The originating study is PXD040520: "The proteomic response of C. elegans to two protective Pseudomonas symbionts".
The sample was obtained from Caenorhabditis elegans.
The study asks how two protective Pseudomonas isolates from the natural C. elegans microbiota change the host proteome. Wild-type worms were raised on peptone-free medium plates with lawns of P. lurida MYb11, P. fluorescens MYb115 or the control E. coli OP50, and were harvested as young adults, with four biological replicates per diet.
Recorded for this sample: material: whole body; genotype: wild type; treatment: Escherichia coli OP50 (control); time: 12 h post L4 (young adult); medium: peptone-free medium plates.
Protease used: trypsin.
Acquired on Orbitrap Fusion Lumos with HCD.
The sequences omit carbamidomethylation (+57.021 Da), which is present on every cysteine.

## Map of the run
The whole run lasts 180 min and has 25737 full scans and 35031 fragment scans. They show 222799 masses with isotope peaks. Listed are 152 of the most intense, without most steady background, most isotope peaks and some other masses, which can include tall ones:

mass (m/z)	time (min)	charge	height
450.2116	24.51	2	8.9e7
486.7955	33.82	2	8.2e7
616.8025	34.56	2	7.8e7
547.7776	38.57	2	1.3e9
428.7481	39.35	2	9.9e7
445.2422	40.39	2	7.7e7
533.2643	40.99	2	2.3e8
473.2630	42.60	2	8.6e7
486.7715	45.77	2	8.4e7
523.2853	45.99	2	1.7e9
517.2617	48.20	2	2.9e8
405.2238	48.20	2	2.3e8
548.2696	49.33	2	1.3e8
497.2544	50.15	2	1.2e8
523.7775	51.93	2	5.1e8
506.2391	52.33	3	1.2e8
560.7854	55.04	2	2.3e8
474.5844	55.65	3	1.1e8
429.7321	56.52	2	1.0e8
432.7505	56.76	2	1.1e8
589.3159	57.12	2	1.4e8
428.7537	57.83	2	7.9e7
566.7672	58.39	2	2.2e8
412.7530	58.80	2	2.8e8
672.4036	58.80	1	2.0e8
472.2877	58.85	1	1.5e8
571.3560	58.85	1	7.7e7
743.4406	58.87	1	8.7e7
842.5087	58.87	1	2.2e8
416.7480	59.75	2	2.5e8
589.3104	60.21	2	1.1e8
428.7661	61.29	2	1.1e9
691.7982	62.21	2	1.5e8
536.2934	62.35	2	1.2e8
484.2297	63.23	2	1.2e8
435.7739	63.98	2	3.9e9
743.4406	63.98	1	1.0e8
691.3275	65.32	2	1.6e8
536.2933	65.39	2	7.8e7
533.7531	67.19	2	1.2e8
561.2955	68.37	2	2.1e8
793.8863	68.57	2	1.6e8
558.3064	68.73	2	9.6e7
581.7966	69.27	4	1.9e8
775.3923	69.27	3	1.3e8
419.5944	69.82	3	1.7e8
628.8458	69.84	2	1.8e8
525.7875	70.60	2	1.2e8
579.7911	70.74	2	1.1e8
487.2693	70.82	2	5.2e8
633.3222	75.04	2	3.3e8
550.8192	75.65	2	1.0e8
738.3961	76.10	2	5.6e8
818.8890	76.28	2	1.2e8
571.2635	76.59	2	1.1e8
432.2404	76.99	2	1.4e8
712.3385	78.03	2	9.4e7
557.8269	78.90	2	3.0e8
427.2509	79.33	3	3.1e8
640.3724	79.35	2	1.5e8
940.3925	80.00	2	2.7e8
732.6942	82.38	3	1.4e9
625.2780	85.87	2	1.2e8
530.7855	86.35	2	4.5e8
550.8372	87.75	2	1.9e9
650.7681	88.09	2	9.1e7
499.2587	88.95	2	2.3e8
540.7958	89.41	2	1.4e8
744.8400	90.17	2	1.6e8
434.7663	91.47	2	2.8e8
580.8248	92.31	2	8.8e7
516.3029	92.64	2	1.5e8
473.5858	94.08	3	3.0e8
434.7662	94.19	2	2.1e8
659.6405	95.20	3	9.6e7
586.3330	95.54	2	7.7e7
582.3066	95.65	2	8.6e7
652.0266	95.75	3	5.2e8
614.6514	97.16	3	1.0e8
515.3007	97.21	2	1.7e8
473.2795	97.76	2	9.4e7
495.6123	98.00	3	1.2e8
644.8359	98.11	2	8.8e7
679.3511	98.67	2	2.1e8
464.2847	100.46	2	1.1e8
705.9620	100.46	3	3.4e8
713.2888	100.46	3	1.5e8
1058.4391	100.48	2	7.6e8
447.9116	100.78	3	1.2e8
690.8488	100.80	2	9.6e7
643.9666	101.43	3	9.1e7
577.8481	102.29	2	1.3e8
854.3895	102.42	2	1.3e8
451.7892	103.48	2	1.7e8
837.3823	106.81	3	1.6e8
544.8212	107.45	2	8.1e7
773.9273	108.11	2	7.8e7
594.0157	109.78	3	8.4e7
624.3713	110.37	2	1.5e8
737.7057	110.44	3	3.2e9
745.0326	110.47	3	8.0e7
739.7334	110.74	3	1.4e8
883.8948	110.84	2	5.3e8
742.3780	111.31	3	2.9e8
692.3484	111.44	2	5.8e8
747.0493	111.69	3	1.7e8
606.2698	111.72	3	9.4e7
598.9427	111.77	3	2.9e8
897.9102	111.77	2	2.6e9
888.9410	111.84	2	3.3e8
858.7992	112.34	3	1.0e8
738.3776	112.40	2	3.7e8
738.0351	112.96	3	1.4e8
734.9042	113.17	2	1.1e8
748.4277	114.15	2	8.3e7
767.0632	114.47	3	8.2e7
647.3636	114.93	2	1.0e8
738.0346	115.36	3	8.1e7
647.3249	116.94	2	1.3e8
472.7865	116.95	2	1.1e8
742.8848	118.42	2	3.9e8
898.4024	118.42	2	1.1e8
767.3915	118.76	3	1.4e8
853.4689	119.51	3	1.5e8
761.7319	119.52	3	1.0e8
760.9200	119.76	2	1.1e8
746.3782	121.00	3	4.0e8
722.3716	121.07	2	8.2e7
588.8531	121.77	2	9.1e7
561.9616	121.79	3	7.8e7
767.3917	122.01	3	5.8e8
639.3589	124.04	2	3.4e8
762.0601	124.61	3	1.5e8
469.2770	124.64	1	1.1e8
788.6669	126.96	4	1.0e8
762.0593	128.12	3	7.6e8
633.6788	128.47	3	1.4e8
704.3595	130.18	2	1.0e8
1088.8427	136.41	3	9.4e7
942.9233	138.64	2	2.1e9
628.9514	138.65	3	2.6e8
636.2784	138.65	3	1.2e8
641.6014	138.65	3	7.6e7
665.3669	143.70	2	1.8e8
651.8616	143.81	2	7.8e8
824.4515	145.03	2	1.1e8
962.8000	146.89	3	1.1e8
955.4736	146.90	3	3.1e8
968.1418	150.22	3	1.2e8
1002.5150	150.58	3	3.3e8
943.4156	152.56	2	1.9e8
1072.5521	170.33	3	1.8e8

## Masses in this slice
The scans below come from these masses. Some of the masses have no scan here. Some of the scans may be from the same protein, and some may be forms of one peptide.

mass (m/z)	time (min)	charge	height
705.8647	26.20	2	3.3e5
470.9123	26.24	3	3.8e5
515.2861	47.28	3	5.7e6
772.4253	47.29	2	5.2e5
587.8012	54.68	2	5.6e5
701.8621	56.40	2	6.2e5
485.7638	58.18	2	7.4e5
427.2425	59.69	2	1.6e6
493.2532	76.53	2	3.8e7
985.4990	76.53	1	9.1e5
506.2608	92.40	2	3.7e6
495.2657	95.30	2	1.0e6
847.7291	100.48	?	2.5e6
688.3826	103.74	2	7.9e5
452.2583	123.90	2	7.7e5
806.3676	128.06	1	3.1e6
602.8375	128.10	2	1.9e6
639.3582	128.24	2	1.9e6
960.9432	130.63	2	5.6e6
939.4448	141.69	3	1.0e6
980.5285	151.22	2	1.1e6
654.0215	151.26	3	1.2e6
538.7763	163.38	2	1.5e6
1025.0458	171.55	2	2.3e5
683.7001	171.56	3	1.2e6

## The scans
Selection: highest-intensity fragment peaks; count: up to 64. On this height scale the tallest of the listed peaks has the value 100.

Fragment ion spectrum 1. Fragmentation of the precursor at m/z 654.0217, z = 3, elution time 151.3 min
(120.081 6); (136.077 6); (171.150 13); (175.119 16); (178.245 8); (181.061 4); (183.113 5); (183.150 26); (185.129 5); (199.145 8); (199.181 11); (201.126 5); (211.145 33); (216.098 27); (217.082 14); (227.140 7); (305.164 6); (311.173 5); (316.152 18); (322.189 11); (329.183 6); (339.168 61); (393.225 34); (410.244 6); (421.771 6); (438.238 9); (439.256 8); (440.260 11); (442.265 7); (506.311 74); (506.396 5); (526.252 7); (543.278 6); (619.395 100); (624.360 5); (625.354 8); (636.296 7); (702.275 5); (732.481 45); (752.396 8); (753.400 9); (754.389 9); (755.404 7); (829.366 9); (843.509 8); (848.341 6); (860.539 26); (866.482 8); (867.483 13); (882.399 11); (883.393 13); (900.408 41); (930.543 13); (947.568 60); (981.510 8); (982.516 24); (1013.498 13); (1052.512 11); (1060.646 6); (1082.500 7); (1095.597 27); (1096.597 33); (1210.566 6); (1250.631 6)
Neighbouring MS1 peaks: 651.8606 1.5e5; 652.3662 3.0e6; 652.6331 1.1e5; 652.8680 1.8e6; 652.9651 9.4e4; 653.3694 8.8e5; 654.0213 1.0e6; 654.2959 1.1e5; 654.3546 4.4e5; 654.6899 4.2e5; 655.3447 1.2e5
Leading candidate: VVSQENN[+0.9840]GAISQLILAFR (85%) / VVSQEN[+0.9840]NGAISQLILAFR (15%)
Peak assignments (top candidate): 120.081 is F immonium, 171.150 is a2, 175.119 is y1, 183.113 is internal IS-H2O, 185.129 is internal AI, 199.145 is b2, 201.126 is internal IS, 216.098 is internal SQ, 305.164 is y2-NH3, 311.173 is internal ISQ-H2O, 322.189 is y2, 329.183 is internal ISQ, 393.225 is y3, 442.265 is internal ISQL, 506.311 is y4, 526.252 is b5-NH3, 543.278 is b5, 619.395 is y5, 732.481 is y6, 829.366 is b8, 843.509 is y7-NH3, 860.539 is y7, 882.399 is b9-H2O, 900.408 is b9, 930.543 is y8-NH3, 947.568 is y8, 1013.498 is b10, 1060.646 is y9, 1210.566 is b12-H2O

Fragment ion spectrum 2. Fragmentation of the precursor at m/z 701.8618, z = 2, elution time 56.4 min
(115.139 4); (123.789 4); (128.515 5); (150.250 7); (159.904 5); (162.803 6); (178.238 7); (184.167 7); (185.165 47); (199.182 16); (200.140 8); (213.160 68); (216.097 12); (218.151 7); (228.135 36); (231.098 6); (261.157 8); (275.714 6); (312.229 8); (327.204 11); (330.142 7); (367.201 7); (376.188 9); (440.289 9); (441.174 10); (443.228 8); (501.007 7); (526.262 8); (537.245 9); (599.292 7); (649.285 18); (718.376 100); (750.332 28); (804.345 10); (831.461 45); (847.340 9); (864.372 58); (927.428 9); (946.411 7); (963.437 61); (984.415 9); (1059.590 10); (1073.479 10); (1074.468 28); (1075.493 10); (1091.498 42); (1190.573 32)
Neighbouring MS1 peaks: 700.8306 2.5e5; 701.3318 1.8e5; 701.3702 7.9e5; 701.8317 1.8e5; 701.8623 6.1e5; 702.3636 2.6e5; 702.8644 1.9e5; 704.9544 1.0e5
Leading candidate: VLVQVNTSGEDNK (99%)
Peak assignments: 185.165 is a2, 200.140 is internal VQ-CO, 213.160 is b2, 216.097 is internal NT, 228.135 is internal VQ, 261.157 is y2, 312.229 is b3, 327.204 is internal VQV, 376.188 is y3, 440.289 is b4, 443.228 is internal QVNT, 537.245 is y10-H2O^2, 649.285 is y6, 750.332 is y7, 847.340 is y8-NH3, 864.372 is y8, 946.411 is y9-NH3, 963.437 is y9, 1073.479 is y10-H2O, 1074.468 is y10-NH3, 1091.498 is y10, 1190.573 is y11

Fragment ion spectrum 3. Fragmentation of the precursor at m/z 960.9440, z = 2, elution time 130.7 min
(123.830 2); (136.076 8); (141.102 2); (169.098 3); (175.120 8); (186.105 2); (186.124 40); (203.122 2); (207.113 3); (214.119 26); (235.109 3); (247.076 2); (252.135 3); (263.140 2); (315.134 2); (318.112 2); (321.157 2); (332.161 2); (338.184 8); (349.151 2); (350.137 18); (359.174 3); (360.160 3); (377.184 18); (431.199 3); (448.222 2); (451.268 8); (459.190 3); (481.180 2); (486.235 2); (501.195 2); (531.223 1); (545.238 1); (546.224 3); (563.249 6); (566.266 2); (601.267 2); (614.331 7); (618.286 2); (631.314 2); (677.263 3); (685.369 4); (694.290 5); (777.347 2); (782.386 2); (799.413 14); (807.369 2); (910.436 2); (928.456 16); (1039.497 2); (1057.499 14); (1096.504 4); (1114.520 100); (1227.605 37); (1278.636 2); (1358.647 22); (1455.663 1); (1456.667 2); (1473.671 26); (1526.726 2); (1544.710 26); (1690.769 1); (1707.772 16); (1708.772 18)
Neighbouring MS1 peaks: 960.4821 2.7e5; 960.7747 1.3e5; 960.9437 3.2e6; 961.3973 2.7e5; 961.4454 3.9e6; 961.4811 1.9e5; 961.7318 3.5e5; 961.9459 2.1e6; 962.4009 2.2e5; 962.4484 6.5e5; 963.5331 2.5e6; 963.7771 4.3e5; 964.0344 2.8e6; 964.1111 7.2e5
Leading candidate: NVYADMLGEENAYLYR (99%)
Peak assignments: 136.076 is Y immonium, 175.120 is y1, 186.124 is a2, 207.113 is internal YA-CO, 214.119 is b2, 235.109 is internal YA, 247.076 is internal DM, 263.140 is internal VY, 315.134 is internal ENA, 318.112 is internal ADM, 321.157 is y2-NH3, 338.184 is y2, 349.151 is internal NAY, 350.137 is internal YAD, 359.174 is b3-H2O, 360.160 is b3-NH3, 377.184 is b3, 431.199 is internal ADML, 448.222 is b4, 451.268 is y3, 481.180 is internal YADM, 545.238 is b5-H2O, 546.224 is b5-NH3, 563.249 is b5, 614.331 is y4, 677.263 is b6-NH3, 685.369 is y5, 694.290 is b6, 782.386 is y6-NH3, 799.413 is y6, 807.369 is b7, 910.436 is y7-H2O, 928.456 is y7, 1039.497 is y8-H2O, 1057.499 is y8, 1096.504 is y9-H2O, 1114.520 is y9, 1227.605 is y10, 1358.647 is y11, 1455.663 is y12-H2O, 1456.667 is y12-H2O+i, 1473.671 is y12, 1544.710 is y13, 1707.772 is y14, 1708.772 is y14+i

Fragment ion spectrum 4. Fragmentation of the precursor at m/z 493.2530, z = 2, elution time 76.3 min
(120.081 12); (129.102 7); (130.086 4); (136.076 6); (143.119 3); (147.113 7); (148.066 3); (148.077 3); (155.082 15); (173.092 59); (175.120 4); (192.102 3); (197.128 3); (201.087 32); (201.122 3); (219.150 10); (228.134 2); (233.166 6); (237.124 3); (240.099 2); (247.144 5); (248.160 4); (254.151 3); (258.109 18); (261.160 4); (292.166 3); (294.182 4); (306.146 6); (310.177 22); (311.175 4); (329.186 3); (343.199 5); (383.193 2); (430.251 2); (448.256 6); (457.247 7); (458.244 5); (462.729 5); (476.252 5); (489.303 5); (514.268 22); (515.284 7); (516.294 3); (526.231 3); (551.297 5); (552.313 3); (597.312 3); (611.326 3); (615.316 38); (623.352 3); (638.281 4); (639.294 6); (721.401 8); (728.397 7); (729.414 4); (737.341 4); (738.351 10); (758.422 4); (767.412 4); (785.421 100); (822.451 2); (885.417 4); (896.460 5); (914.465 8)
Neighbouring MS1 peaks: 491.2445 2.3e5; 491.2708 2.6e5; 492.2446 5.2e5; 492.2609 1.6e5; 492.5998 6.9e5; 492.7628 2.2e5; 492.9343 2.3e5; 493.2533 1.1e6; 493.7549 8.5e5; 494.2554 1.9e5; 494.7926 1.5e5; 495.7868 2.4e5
Leading candidate: AEGLTGFYK (99%)
Peak assignments: 120.081 is F immonium, 129.102 is y1-H2O, 130.086 is y1-NH3, 136.076 is Y immonium, 147.113 is y1, 173.092 is a2, 201.087 is b2, 240.099 is b3-H2O, 258.109 is b3, 292.166 is y2-H2O, 306.146 is internal TGF, 310.177 is y2, 329.186 is internal GLTG, 457.247 is y3, 514.268 is y4, 615.316 is y5, 728.397 is y6, 767.412 is y7-H2O, 785.421 is y7, 896.460 is y8-H2O, 914.465 is y8

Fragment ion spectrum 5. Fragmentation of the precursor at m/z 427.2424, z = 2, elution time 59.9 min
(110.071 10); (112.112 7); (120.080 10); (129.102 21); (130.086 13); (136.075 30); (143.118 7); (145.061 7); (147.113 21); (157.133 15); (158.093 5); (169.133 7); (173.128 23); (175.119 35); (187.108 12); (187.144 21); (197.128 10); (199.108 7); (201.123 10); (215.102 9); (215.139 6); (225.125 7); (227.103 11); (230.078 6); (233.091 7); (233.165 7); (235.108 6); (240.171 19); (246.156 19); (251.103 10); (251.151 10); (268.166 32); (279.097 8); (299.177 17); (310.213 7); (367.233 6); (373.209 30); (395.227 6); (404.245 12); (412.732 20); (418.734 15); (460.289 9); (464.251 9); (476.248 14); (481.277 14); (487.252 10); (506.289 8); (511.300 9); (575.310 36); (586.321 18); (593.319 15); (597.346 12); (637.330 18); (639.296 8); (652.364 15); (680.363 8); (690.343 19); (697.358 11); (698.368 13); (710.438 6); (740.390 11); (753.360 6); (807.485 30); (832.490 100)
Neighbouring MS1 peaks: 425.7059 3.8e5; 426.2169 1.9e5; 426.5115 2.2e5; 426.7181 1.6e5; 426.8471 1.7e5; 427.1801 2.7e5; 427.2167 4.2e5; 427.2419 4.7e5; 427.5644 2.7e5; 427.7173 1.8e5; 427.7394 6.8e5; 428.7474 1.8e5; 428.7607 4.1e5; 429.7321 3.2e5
Leading candidate: [+26.0157]-IQVNPEK (85%) / other (15%)
Peak assignments: 112.112 is a1, 129.102 is y1-H2O, 130.086 is y1-NH3, 147.113 is y1, 240.171 is a2, 268.166 is b2, 367.233 is b3, 373.209 is y3, 418.734 is prec-NH3^2, 464.251 is b4-NH3, 481.277 is b4, 487.252 is y4, 586.321 is y5, 690.343 is b6-NH3, 697.358 is y6-NH3

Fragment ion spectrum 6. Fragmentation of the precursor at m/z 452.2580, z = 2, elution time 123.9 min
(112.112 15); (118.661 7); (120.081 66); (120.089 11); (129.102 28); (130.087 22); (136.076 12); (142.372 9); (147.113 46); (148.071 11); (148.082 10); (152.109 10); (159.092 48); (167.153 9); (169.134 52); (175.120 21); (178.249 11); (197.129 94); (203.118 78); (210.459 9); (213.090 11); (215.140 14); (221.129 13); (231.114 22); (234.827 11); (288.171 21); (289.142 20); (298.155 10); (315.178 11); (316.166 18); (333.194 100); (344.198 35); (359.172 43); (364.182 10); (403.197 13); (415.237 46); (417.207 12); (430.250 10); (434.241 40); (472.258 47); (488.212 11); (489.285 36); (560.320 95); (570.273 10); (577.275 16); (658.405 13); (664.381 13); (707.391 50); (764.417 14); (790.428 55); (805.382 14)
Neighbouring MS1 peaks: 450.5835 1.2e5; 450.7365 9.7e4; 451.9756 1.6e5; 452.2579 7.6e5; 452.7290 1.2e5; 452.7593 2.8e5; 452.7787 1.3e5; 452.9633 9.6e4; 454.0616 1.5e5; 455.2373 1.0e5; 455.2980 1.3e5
Leading candidate: [+26.0157]-LGFAGVWK (90%)
Peak assignments: 112.112 is a1, 120.081 is F immonium, 129.102 is y1-H2O, 130.087 is y1-NH3, 147.113 is y1, 159.092 is W immonium, 169.134 is a2, 197.129 is b2, 316.166 is y2-NH3, 333.194 is y2, 344.198 is b3, 415.237 is b4, 472.258 is b5, 489.285 is y4, 560.320 is y5, 707.391 is y6, 764.417 is y7

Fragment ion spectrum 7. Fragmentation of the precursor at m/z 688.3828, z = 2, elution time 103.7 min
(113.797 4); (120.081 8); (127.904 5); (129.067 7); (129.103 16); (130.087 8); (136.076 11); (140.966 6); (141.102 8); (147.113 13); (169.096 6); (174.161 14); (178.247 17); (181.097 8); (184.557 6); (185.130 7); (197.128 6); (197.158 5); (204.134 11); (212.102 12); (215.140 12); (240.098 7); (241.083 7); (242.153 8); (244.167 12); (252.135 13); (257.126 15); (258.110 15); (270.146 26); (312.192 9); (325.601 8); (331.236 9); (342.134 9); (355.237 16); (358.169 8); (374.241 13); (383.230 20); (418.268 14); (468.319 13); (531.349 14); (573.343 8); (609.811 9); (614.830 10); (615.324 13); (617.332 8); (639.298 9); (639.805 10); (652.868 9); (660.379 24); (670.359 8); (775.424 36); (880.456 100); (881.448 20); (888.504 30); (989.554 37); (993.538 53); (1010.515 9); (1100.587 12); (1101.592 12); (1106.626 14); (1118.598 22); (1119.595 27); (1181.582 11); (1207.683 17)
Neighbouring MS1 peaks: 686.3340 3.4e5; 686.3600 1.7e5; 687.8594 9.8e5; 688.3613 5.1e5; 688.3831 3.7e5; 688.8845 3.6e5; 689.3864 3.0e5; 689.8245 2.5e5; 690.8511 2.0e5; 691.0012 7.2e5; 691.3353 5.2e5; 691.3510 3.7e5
Leading candidate: APTLLGYSAQGLGK (99%)
Peak assignments: 129.103 is y1-H2O, 130.087 is y1-NH3, 136.076 is Y immonium, 141.102 is a2, 147.113 is y1, 169.096 is b2, 204.134 is y2, 242.153 is a3, 252.135 is b3-H2O, 257.126 is internal AQG, 270.146 is b3, 312.192 is internal PTL, 355.237 is a4, 374.241 is y4, 383.230 is b4, 573.343 is y6, 652.868 is y13^2, 660.379 is y7, 880.456 is y9, 993.538 is y10, 1106.626 is y11, 1207.683 is y12

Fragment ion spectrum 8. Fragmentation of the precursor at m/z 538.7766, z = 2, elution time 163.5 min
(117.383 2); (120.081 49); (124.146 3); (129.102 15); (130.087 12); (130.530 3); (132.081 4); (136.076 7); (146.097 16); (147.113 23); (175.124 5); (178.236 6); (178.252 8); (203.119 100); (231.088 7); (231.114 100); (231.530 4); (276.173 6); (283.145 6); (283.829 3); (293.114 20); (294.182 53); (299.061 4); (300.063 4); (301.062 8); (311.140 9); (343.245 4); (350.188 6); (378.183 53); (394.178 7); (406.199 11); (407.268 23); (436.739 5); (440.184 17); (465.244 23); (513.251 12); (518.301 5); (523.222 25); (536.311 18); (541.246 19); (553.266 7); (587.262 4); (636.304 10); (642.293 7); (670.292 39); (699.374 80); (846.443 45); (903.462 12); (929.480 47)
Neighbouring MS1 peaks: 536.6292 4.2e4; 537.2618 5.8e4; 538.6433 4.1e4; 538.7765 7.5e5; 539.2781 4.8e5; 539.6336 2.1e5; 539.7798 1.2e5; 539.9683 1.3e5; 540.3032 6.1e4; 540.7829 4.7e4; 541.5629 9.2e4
Leading candidate: [+26.0157]-FGFYEIFK (85%) / other (15%)
Peak assignments: 120.081 is F immonium, 129.102 is y1-H2O, 130.087 is y1-NH3, 136.076 is Y immonium, 146.097 is a1, 147.113 is y1, 203.119 is a2, 231.114 is b2, 276.173 is y2-H2O, 283.145 is internal FY-CO, 293.114 is internal YE, 294.182 is y2, 311.140 is internal FY, 350.188 is y5^2, 378.183 is b3, 406.199 is internal YEI, 407.268 is y3, 440.184 is internal FYE, 513.251 is a4, 518.301 is y4-H2O, 536.311 is y4, 541.246 is b4, 553.266 is internal FYEI, 642.293 is a5, 670.292 is b5, 699.374 is y5, 846.443 is y6, 903.462 is y7

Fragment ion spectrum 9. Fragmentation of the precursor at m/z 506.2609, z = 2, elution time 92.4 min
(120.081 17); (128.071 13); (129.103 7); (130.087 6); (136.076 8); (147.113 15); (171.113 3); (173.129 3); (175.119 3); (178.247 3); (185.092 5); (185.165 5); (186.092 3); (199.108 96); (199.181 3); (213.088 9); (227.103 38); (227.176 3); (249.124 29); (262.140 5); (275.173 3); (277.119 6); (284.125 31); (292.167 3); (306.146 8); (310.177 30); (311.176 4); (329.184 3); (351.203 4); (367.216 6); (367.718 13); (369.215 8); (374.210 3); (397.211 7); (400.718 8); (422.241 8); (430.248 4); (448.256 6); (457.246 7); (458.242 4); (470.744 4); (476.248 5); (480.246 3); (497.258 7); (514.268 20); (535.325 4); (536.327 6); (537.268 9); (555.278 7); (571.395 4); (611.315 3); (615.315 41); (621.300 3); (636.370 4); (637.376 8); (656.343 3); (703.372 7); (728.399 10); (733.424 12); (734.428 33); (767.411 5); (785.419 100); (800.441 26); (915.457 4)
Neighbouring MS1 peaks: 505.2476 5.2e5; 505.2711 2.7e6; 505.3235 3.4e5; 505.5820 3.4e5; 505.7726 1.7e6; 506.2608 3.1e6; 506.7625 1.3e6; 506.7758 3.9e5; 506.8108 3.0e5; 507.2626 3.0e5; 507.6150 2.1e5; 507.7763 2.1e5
Relative to scan 4, this peptide measures about 26.02 Da heavier. Recurring here: that scan's y1, y2, y3, y4, y5, y6 and y7. Shifted by that mass: that scan's b2 to 227.103, b3 to 284.125.
Leading candidate: [+26.0157]-AEGLTGFYK (75%) / other (25%)
Peak assignments: 120.081 is F immonium, 129.103 is y1-H2O, 130.087 is y1-NH3, 136.076 is Y immonium, 147.113 is y1, 171.113 is internal GL, 199.108 is a2, 227.103 is b2, 249.124 is y4-NH3^2, 284.125 is b3, 292.167 is y2-H2O, 306.146 is internal TGF, 310.177 is y2, 329.184 is internal GLTG, 369.215 is a4, 397.211 is b4, 457.246 is y3, 480.246 is b5-H2O, 497.258 is prec-H2O^2, 514.268 is y4, 537.268 is b6-H2O, 555.278 is b6, 615.315 is y5, 728.399 is y6, 767.411 is y7-H2O, 785.419 is y7

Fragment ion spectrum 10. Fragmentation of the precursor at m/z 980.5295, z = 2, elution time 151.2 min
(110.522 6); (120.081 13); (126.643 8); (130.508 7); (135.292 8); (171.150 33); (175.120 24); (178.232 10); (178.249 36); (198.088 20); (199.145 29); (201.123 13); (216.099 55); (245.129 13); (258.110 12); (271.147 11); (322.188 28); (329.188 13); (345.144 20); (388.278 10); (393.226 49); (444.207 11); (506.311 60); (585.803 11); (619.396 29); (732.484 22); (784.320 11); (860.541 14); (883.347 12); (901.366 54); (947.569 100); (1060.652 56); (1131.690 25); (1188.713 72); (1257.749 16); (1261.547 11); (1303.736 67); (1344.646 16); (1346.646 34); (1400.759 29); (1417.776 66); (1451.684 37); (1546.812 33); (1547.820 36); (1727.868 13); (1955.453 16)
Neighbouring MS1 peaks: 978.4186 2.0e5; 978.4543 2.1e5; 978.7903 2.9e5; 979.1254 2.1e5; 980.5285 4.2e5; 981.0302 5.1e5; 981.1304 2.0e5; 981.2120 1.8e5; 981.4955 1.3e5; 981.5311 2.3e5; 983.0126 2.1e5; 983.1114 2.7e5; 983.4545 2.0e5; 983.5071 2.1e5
Same neutral mass as scan 1, in a different charge state and at about the same time. Shared peaks include scan 1's y2, y3, y4, y5, y6, y7, y8 and y9.
Leading candidate: VVSQENN[+0.9840]GAISQLILAFR (99%)
Peak assignments: 120.081 is F immonium, 171.150 is a2, 175.120 is y1, 198.088 is internal SQ-H2O, 199.145 is b2, 201.123 is internal IS, 216.099 is internal SQ, 258.110 is internal QE, 322.188 is y2, 345.144 is internal SQE, 393.226 is y3, 444.207 is internal VSQE, 506.311 is y4, 619.396 is y5, 732.484 is y6, 860.541 is y7, 947.569 is y8, 1060.652 is y9, 1131.690 is y10, 1188.713 is y11, 1303.736 is y12, 1400.759 is y13-NH3, 1417.776 is y13, 1546.812 is y14, 1547.820 is y14+i

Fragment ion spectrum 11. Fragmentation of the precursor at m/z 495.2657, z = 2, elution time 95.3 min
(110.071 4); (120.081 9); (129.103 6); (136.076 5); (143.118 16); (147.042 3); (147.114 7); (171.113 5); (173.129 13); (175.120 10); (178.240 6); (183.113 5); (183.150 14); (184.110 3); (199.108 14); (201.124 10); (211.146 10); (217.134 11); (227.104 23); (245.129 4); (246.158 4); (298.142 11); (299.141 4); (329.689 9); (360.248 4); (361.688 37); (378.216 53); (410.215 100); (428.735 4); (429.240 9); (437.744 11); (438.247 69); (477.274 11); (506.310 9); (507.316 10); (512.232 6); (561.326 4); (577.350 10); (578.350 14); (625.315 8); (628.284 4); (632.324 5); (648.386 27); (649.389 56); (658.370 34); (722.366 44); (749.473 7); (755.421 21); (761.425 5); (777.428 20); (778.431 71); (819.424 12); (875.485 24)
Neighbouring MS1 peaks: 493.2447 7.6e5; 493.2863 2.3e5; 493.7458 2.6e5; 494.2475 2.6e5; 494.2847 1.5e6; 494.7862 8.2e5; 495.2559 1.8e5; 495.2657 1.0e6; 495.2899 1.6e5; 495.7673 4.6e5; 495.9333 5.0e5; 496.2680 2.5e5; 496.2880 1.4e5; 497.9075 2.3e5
Leading candidate: GLPPLW[+3.9949]M[+15.9949]R (90%)
Peak assignments: 143.118 is a2, 171.113 is b2, 175.120 is y1, 329.689 is y5-CH4SO^2, 361.688 is y5^2, 378.216 is y6-CH4SO^2, 410.215 is y6^2, 512.232 is y3, 625.315 is y4, 658.370 is y5-CH4SO, 722.366 is y5, 755.421 is y6-CH4SO, 819.424 is y6

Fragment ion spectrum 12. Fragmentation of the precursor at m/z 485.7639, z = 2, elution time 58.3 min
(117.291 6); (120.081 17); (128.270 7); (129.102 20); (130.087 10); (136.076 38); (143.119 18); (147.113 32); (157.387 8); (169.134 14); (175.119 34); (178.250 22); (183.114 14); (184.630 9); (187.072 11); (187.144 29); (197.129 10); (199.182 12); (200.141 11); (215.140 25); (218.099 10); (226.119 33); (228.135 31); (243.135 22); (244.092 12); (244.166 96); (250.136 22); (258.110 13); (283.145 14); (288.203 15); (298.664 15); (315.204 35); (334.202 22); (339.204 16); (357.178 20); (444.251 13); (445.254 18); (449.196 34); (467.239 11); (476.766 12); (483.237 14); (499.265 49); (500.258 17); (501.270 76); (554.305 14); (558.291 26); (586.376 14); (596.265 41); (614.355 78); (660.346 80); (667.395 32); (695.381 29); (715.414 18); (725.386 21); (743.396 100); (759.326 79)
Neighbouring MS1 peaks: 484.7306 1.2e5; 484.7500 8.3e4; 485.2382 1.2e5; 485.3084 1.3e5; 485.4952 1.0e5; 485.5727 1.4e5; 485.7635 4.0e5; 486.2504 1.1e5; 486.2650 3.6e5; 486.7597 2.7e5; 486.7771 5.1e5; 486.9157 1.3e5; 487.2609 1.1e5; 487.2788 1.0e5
Leading candidate: GGIEIGEAPK (99%)
Peak assignments: 129.102 is y1-H2O, 130.087 is y1-NH3, 147.113 is y1, 200.141 is a3, 228.135 is b3, 244.166 is y2, 258.110 is internal GEA, 315.204 is y3, 357.178 is b4, 444.251 is y4, 501.270 is y5, 614.355 is y6, 725.386 is y7-H2O, 743.396 is y7
Probable second peptide in the scan: LNRDPVYFCNR (3+), giving 175.119 is y1, 449.196 is y3, 499.265 is b4, 596.265 is y4, 759.326 is y5

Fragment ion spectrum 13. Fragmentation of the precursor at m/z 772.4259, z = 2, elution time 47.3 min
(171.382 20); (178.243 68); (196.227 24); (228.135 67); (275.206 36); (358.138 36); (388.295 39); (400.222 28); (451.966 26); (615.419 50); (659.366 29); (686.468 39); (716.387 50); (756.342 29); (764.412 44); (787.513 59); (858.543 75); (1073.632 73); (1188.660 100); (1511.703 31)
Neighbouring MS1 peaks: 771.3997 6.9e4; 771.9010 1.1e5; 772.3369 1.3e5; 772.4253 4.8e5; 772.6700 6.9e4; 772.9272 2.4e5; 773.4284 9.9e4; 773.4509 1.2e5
Leading candidate: LNQDSQATAGGILKK (99%)
Peak assignments: 228.135 is b2, 275.206 is y2, 358.138 is internal NQD, 388.295 is y3, 615.419 is y6, 686.468 is y7, 787.513 is y8, 858.543 is y9, 1073.632 is y11, 1188.660 is y12

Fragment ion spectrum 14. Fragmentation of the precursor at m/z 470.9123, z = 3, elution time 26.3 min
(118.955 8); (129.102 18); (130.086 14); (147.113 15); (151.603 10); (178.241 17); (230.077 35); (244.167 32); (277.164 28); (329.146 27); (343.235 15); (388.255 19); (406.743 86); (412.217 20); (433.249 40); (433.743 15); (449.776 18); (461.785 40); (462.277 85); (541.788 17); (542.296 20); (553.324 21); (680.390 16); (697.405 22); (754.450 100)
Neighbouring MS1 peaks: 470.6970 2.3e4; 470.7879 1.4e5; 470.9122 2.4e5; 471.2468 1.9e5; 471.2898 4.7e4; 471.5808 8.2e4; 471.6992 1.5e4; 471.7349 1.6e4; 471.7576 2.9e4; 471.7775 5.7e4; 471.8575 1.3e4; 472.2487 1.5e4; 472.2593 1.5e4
Leading candidate: NDVAEQPADKPVK (90%)
Peak assignments: 129.102 is y1-H2O, 130.086 is y1-NH3, 147.113 is y1, 230.077 is b2, 329.146 is b3, 343.235 is y3, 412.217 is internal PADK, 433.249 is y8-NH3^2, 754.450 is y7

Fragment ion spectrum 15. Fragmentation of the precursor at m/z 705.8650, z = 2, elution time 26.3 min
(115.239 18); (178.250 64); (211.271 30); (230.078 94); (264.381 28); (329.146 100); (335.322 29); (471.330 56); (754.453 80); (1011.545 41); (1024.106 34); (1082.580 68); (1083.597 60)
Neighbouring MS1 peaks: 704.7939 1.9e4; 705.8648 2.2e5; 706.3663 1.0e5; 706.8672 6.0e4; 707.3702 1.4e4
Same neutral mass as scan 14, at another charge and at about the same time. Shared peaks include that scan's b2, b3 and y7.
Leading candidate: NDVAEQPADKPVK (90%)
Peak assignments: 230.078 is b2, 329.146 is b3, 471.330 is y4, 754.453 is y7, 1011.545 is y9, 1082.580 is y10

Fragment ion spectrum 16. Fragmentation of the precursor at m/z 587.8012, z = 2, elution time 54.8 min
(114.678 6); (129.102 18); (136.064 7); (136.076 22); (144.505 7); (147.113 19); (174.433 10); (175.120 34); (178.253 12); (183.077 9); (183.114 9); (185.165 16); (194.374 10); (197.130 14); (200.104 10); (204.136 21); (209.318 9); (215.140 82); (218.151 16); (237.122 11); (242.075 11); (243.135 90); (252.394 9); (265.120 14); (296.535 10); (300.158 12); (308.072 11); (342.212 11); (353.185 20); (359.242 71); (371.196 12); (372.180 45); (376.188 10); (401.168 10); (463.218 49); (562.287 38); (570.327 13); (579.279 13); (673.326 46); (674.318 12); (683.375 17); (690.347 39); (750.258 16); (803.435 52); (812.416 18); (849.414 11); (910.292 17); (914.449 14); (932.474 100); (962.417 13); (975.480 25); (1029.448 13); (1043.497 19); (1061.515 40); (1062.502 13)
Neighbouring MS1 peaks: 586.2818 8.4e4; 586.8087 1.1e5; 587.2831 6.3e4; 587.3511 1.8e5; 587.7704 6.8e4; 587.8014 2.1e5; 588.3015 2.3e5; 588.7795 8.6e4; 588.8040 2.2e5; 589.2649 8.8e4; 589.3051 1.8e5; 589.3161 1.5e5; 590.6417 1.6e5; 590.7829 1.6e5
Leading candidate: IEEIQVSGDGK (99%)
Peak assignments: 129.102 is y1-H2O, 147.113 is y1, 204.136 is y2, 215.140 is a2, 243.135 is b2, 353.185 is internal EIQ-H2O, 371.196 is internal EIQ, 372.180 is b3, 376.188 is y4, 463.218 is y5, 562.287 is y6, 673.326 is y7-NH3, 690.347 is y7, 803.435 is y8, 932.474 is y9, 1061.515 is y10

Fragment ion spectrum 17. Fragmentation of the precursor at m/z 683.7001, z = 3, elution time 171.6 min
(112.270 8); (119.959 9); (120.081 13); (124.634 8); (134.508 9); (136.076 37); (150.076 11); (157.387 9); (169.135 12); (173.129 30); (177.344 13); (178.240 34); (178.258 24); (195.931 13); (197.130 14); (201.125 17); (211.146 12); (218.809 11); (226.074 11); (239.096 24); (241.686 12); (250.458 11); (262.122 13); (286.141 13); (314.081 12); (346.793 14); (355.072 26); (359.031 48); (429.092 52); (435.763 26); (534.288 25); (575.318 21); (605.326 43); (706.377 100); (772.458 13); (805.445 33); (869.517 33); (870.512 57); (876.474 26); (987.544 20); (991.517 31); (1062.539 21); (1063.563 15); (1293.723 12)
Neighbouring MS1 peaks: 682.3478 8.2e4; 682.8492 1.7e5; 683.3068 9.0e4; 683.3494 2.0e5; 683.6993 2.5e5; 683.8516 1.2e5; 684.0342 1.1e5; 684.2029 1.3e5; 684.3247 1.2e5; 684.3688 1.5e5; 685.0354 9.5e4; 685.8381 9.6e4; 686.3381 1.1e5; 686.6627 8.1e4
Leading candidate: SLFNIIEAVADAVTASQATK (90%)
Peak assignments: 120.081 is F immonium, 173.129 is a2, 201.125 is b2, 286.141 is internal VAD, 534.288 is y5, 575.318 is b5, 605.326 is y6, 706.377 is y7, 805.445 is y8, 876.474 is y9, 987.544 is b9, 991.517 is y10, 1062.539 is y11

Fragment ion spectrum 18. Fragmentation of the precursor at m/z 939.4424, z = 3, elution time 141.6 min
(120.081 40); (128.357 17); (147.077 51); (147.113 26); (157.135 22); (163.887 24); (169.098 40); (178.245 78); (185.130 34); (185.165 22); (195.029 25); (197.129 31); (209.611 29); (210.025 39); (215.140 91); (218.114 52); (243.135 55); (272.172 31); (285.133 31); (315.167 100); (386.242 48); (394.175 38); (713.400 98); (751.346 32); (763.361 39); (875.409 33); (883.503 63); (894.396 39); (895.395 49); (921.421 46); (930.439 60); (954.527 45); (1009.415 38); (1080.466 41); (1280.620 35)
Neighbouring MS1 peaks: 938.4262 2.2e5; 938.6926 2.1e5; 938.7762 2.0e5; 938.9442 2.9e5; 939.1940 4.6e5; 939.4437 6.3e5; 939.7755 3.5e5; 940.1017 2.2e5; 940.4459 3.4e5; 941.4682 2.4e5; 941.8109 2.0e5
Leading candidate: unknown

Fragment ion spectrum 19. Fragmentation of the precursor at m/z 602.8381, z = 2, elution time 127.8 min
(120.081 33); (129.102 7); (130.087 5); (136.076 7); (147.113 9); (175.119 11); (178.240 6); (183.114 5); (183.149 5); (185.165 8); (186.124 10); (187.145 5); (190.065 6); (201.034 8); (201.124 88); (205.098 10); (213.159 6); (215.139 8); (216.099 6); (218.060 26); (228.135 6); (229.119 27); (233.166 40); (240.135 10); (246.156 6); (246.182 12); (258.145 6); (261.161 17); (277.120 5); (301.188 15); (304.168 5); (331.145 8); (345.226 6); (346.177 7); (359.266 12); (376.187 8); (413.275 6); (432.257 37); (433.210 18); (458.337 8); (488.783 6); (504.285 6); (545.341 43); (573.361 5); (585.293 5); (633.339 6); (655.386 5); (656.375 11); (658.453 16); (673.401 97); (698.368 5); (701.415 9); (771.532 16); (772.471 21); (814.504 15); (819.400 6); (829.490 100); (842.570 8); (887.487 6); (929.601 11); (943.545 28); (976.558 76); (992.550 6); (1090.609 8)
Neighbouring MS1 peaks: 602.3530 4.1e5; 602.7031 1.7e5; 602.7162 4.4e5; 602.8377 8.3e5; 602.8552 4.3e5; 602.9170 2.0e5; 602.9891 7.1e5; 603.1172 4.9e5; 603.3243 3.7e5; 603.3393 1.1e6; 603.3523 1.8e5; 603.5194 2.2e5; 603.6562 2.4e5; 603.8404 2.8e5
Leading candidate: DIFGVQISVAR (99%)
Peak assignments: 120.081 is F immonium, 175.119 is y1, 201.124 is a2, 205.098 is internal FG, 228.135 is internal VQ, 229.119 is b2, 240.135 is internal SVA-H2O, 246.156 is y2, 258.145 is internal SVA, 304.168 is internal FGV, 345.226 is y3, 376.187 is b3, 432.257 is y4, 433.210 is b4, 488.783 is y9^2, 545.341 is y5, 655.386 is y6-H2O, 656.375 is y6-NH3, 673.401 is y6, 772.471 is y7, 829.490 is y8, 976.558 is y9
Probable second peptide in the scan: LFELQDVIVK (2+), giving 147.113 is y1, 246.182 is y2, 261.161 is b2, 359.266 is y3, 458.337 is y4, 573.361 is y5, 701.415 is y6, 814.504 is y7, 943.545 is y8, 1090.609 is y9

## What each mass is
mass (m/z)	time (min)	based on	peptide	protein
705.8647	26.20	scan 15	NDVAEQPADKPVK	cey-1
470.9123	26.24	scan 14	NDVAEQPADKPVK	cey-1
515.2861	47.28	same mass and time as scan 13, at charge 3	LNQDSQATAGGILKK	F01G4.6
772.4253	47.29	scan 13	LNQDSQATAGGILKK	F01G4.6
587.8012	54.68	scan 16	IEEIQVSGDGK	ZK1127.4
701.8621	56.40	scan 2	VLVQVNTSGEDNK	F09E5.8
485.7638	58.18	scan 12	GGIEIGEAPK	F09E5.8
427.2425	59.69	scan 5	[+26.0157]-IQVNPEK	F01G4.6
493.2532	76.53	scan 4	AEGLTGFYK	F01G4.6
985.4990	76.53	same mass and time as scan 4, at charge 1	AEGLTGFYK	F01G4.6
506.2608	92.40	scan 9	[+26.0157]-AEGLTGFYK (uncertain)	F01G4.6, if the peptide is right
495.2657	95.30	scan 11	GLPPLW[+3.9949]M[+15.9949]R	F01G4.6
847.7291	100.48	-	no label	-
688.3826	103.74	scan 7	APTLLGYSAQGLGK	F01G4.6
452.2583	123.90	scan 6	[+26.0157]-LGFAGVWK	F01G4.6
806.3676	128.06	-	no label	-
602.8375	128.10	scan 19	DIFGVQISVAR	ucr-2.3
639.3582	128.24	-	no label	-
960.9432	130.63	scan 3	NVYADMLGEENAYLYR	F01G4.6
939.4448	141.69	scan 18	no label	-
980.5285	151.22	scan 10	VVSQENN[+0.9840]GAISQLILAFR	ucr-2.3
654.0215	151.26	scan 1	VVSQENN[+0.9840]GAISQLILAFR (site uncertain)	ucr-2.3
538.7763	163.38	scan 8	[+26.0157]-FGFYEIFK	F01G4.6
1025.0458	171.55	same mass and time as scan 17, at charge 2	SLFNIIEAVADAVTASQATK	F09E5.8
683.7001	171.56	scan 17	SLFNIIEAVADAVTASQATK	F09E5.8

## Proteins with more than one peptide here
- Scans 1, 10 and 19: 2 peptides of Peptidase M16 N-terminal domain-containing protein (ucr-2.3, Q9TZ33). These scans cover residues 32-49 and 100-110 of its 427 residues.
- Scans 2, 12 and 17: 3 peptides of Pyridoxal phosphate homeostasis protein (F09E5.8, P52057). These scans cover residues 9-28 and 130-152 of its 244 residues.
- Scans 3, 4, 5, 6, 7, 8, 11 and 13: 8 peptides of Phosphate carrier protein, mitochondrial (F01G4.6, P40614). These scans cover residues 71-77, 102-139, 188-204 and 269-291 of its 340 residues. Scan 9 may belong here too.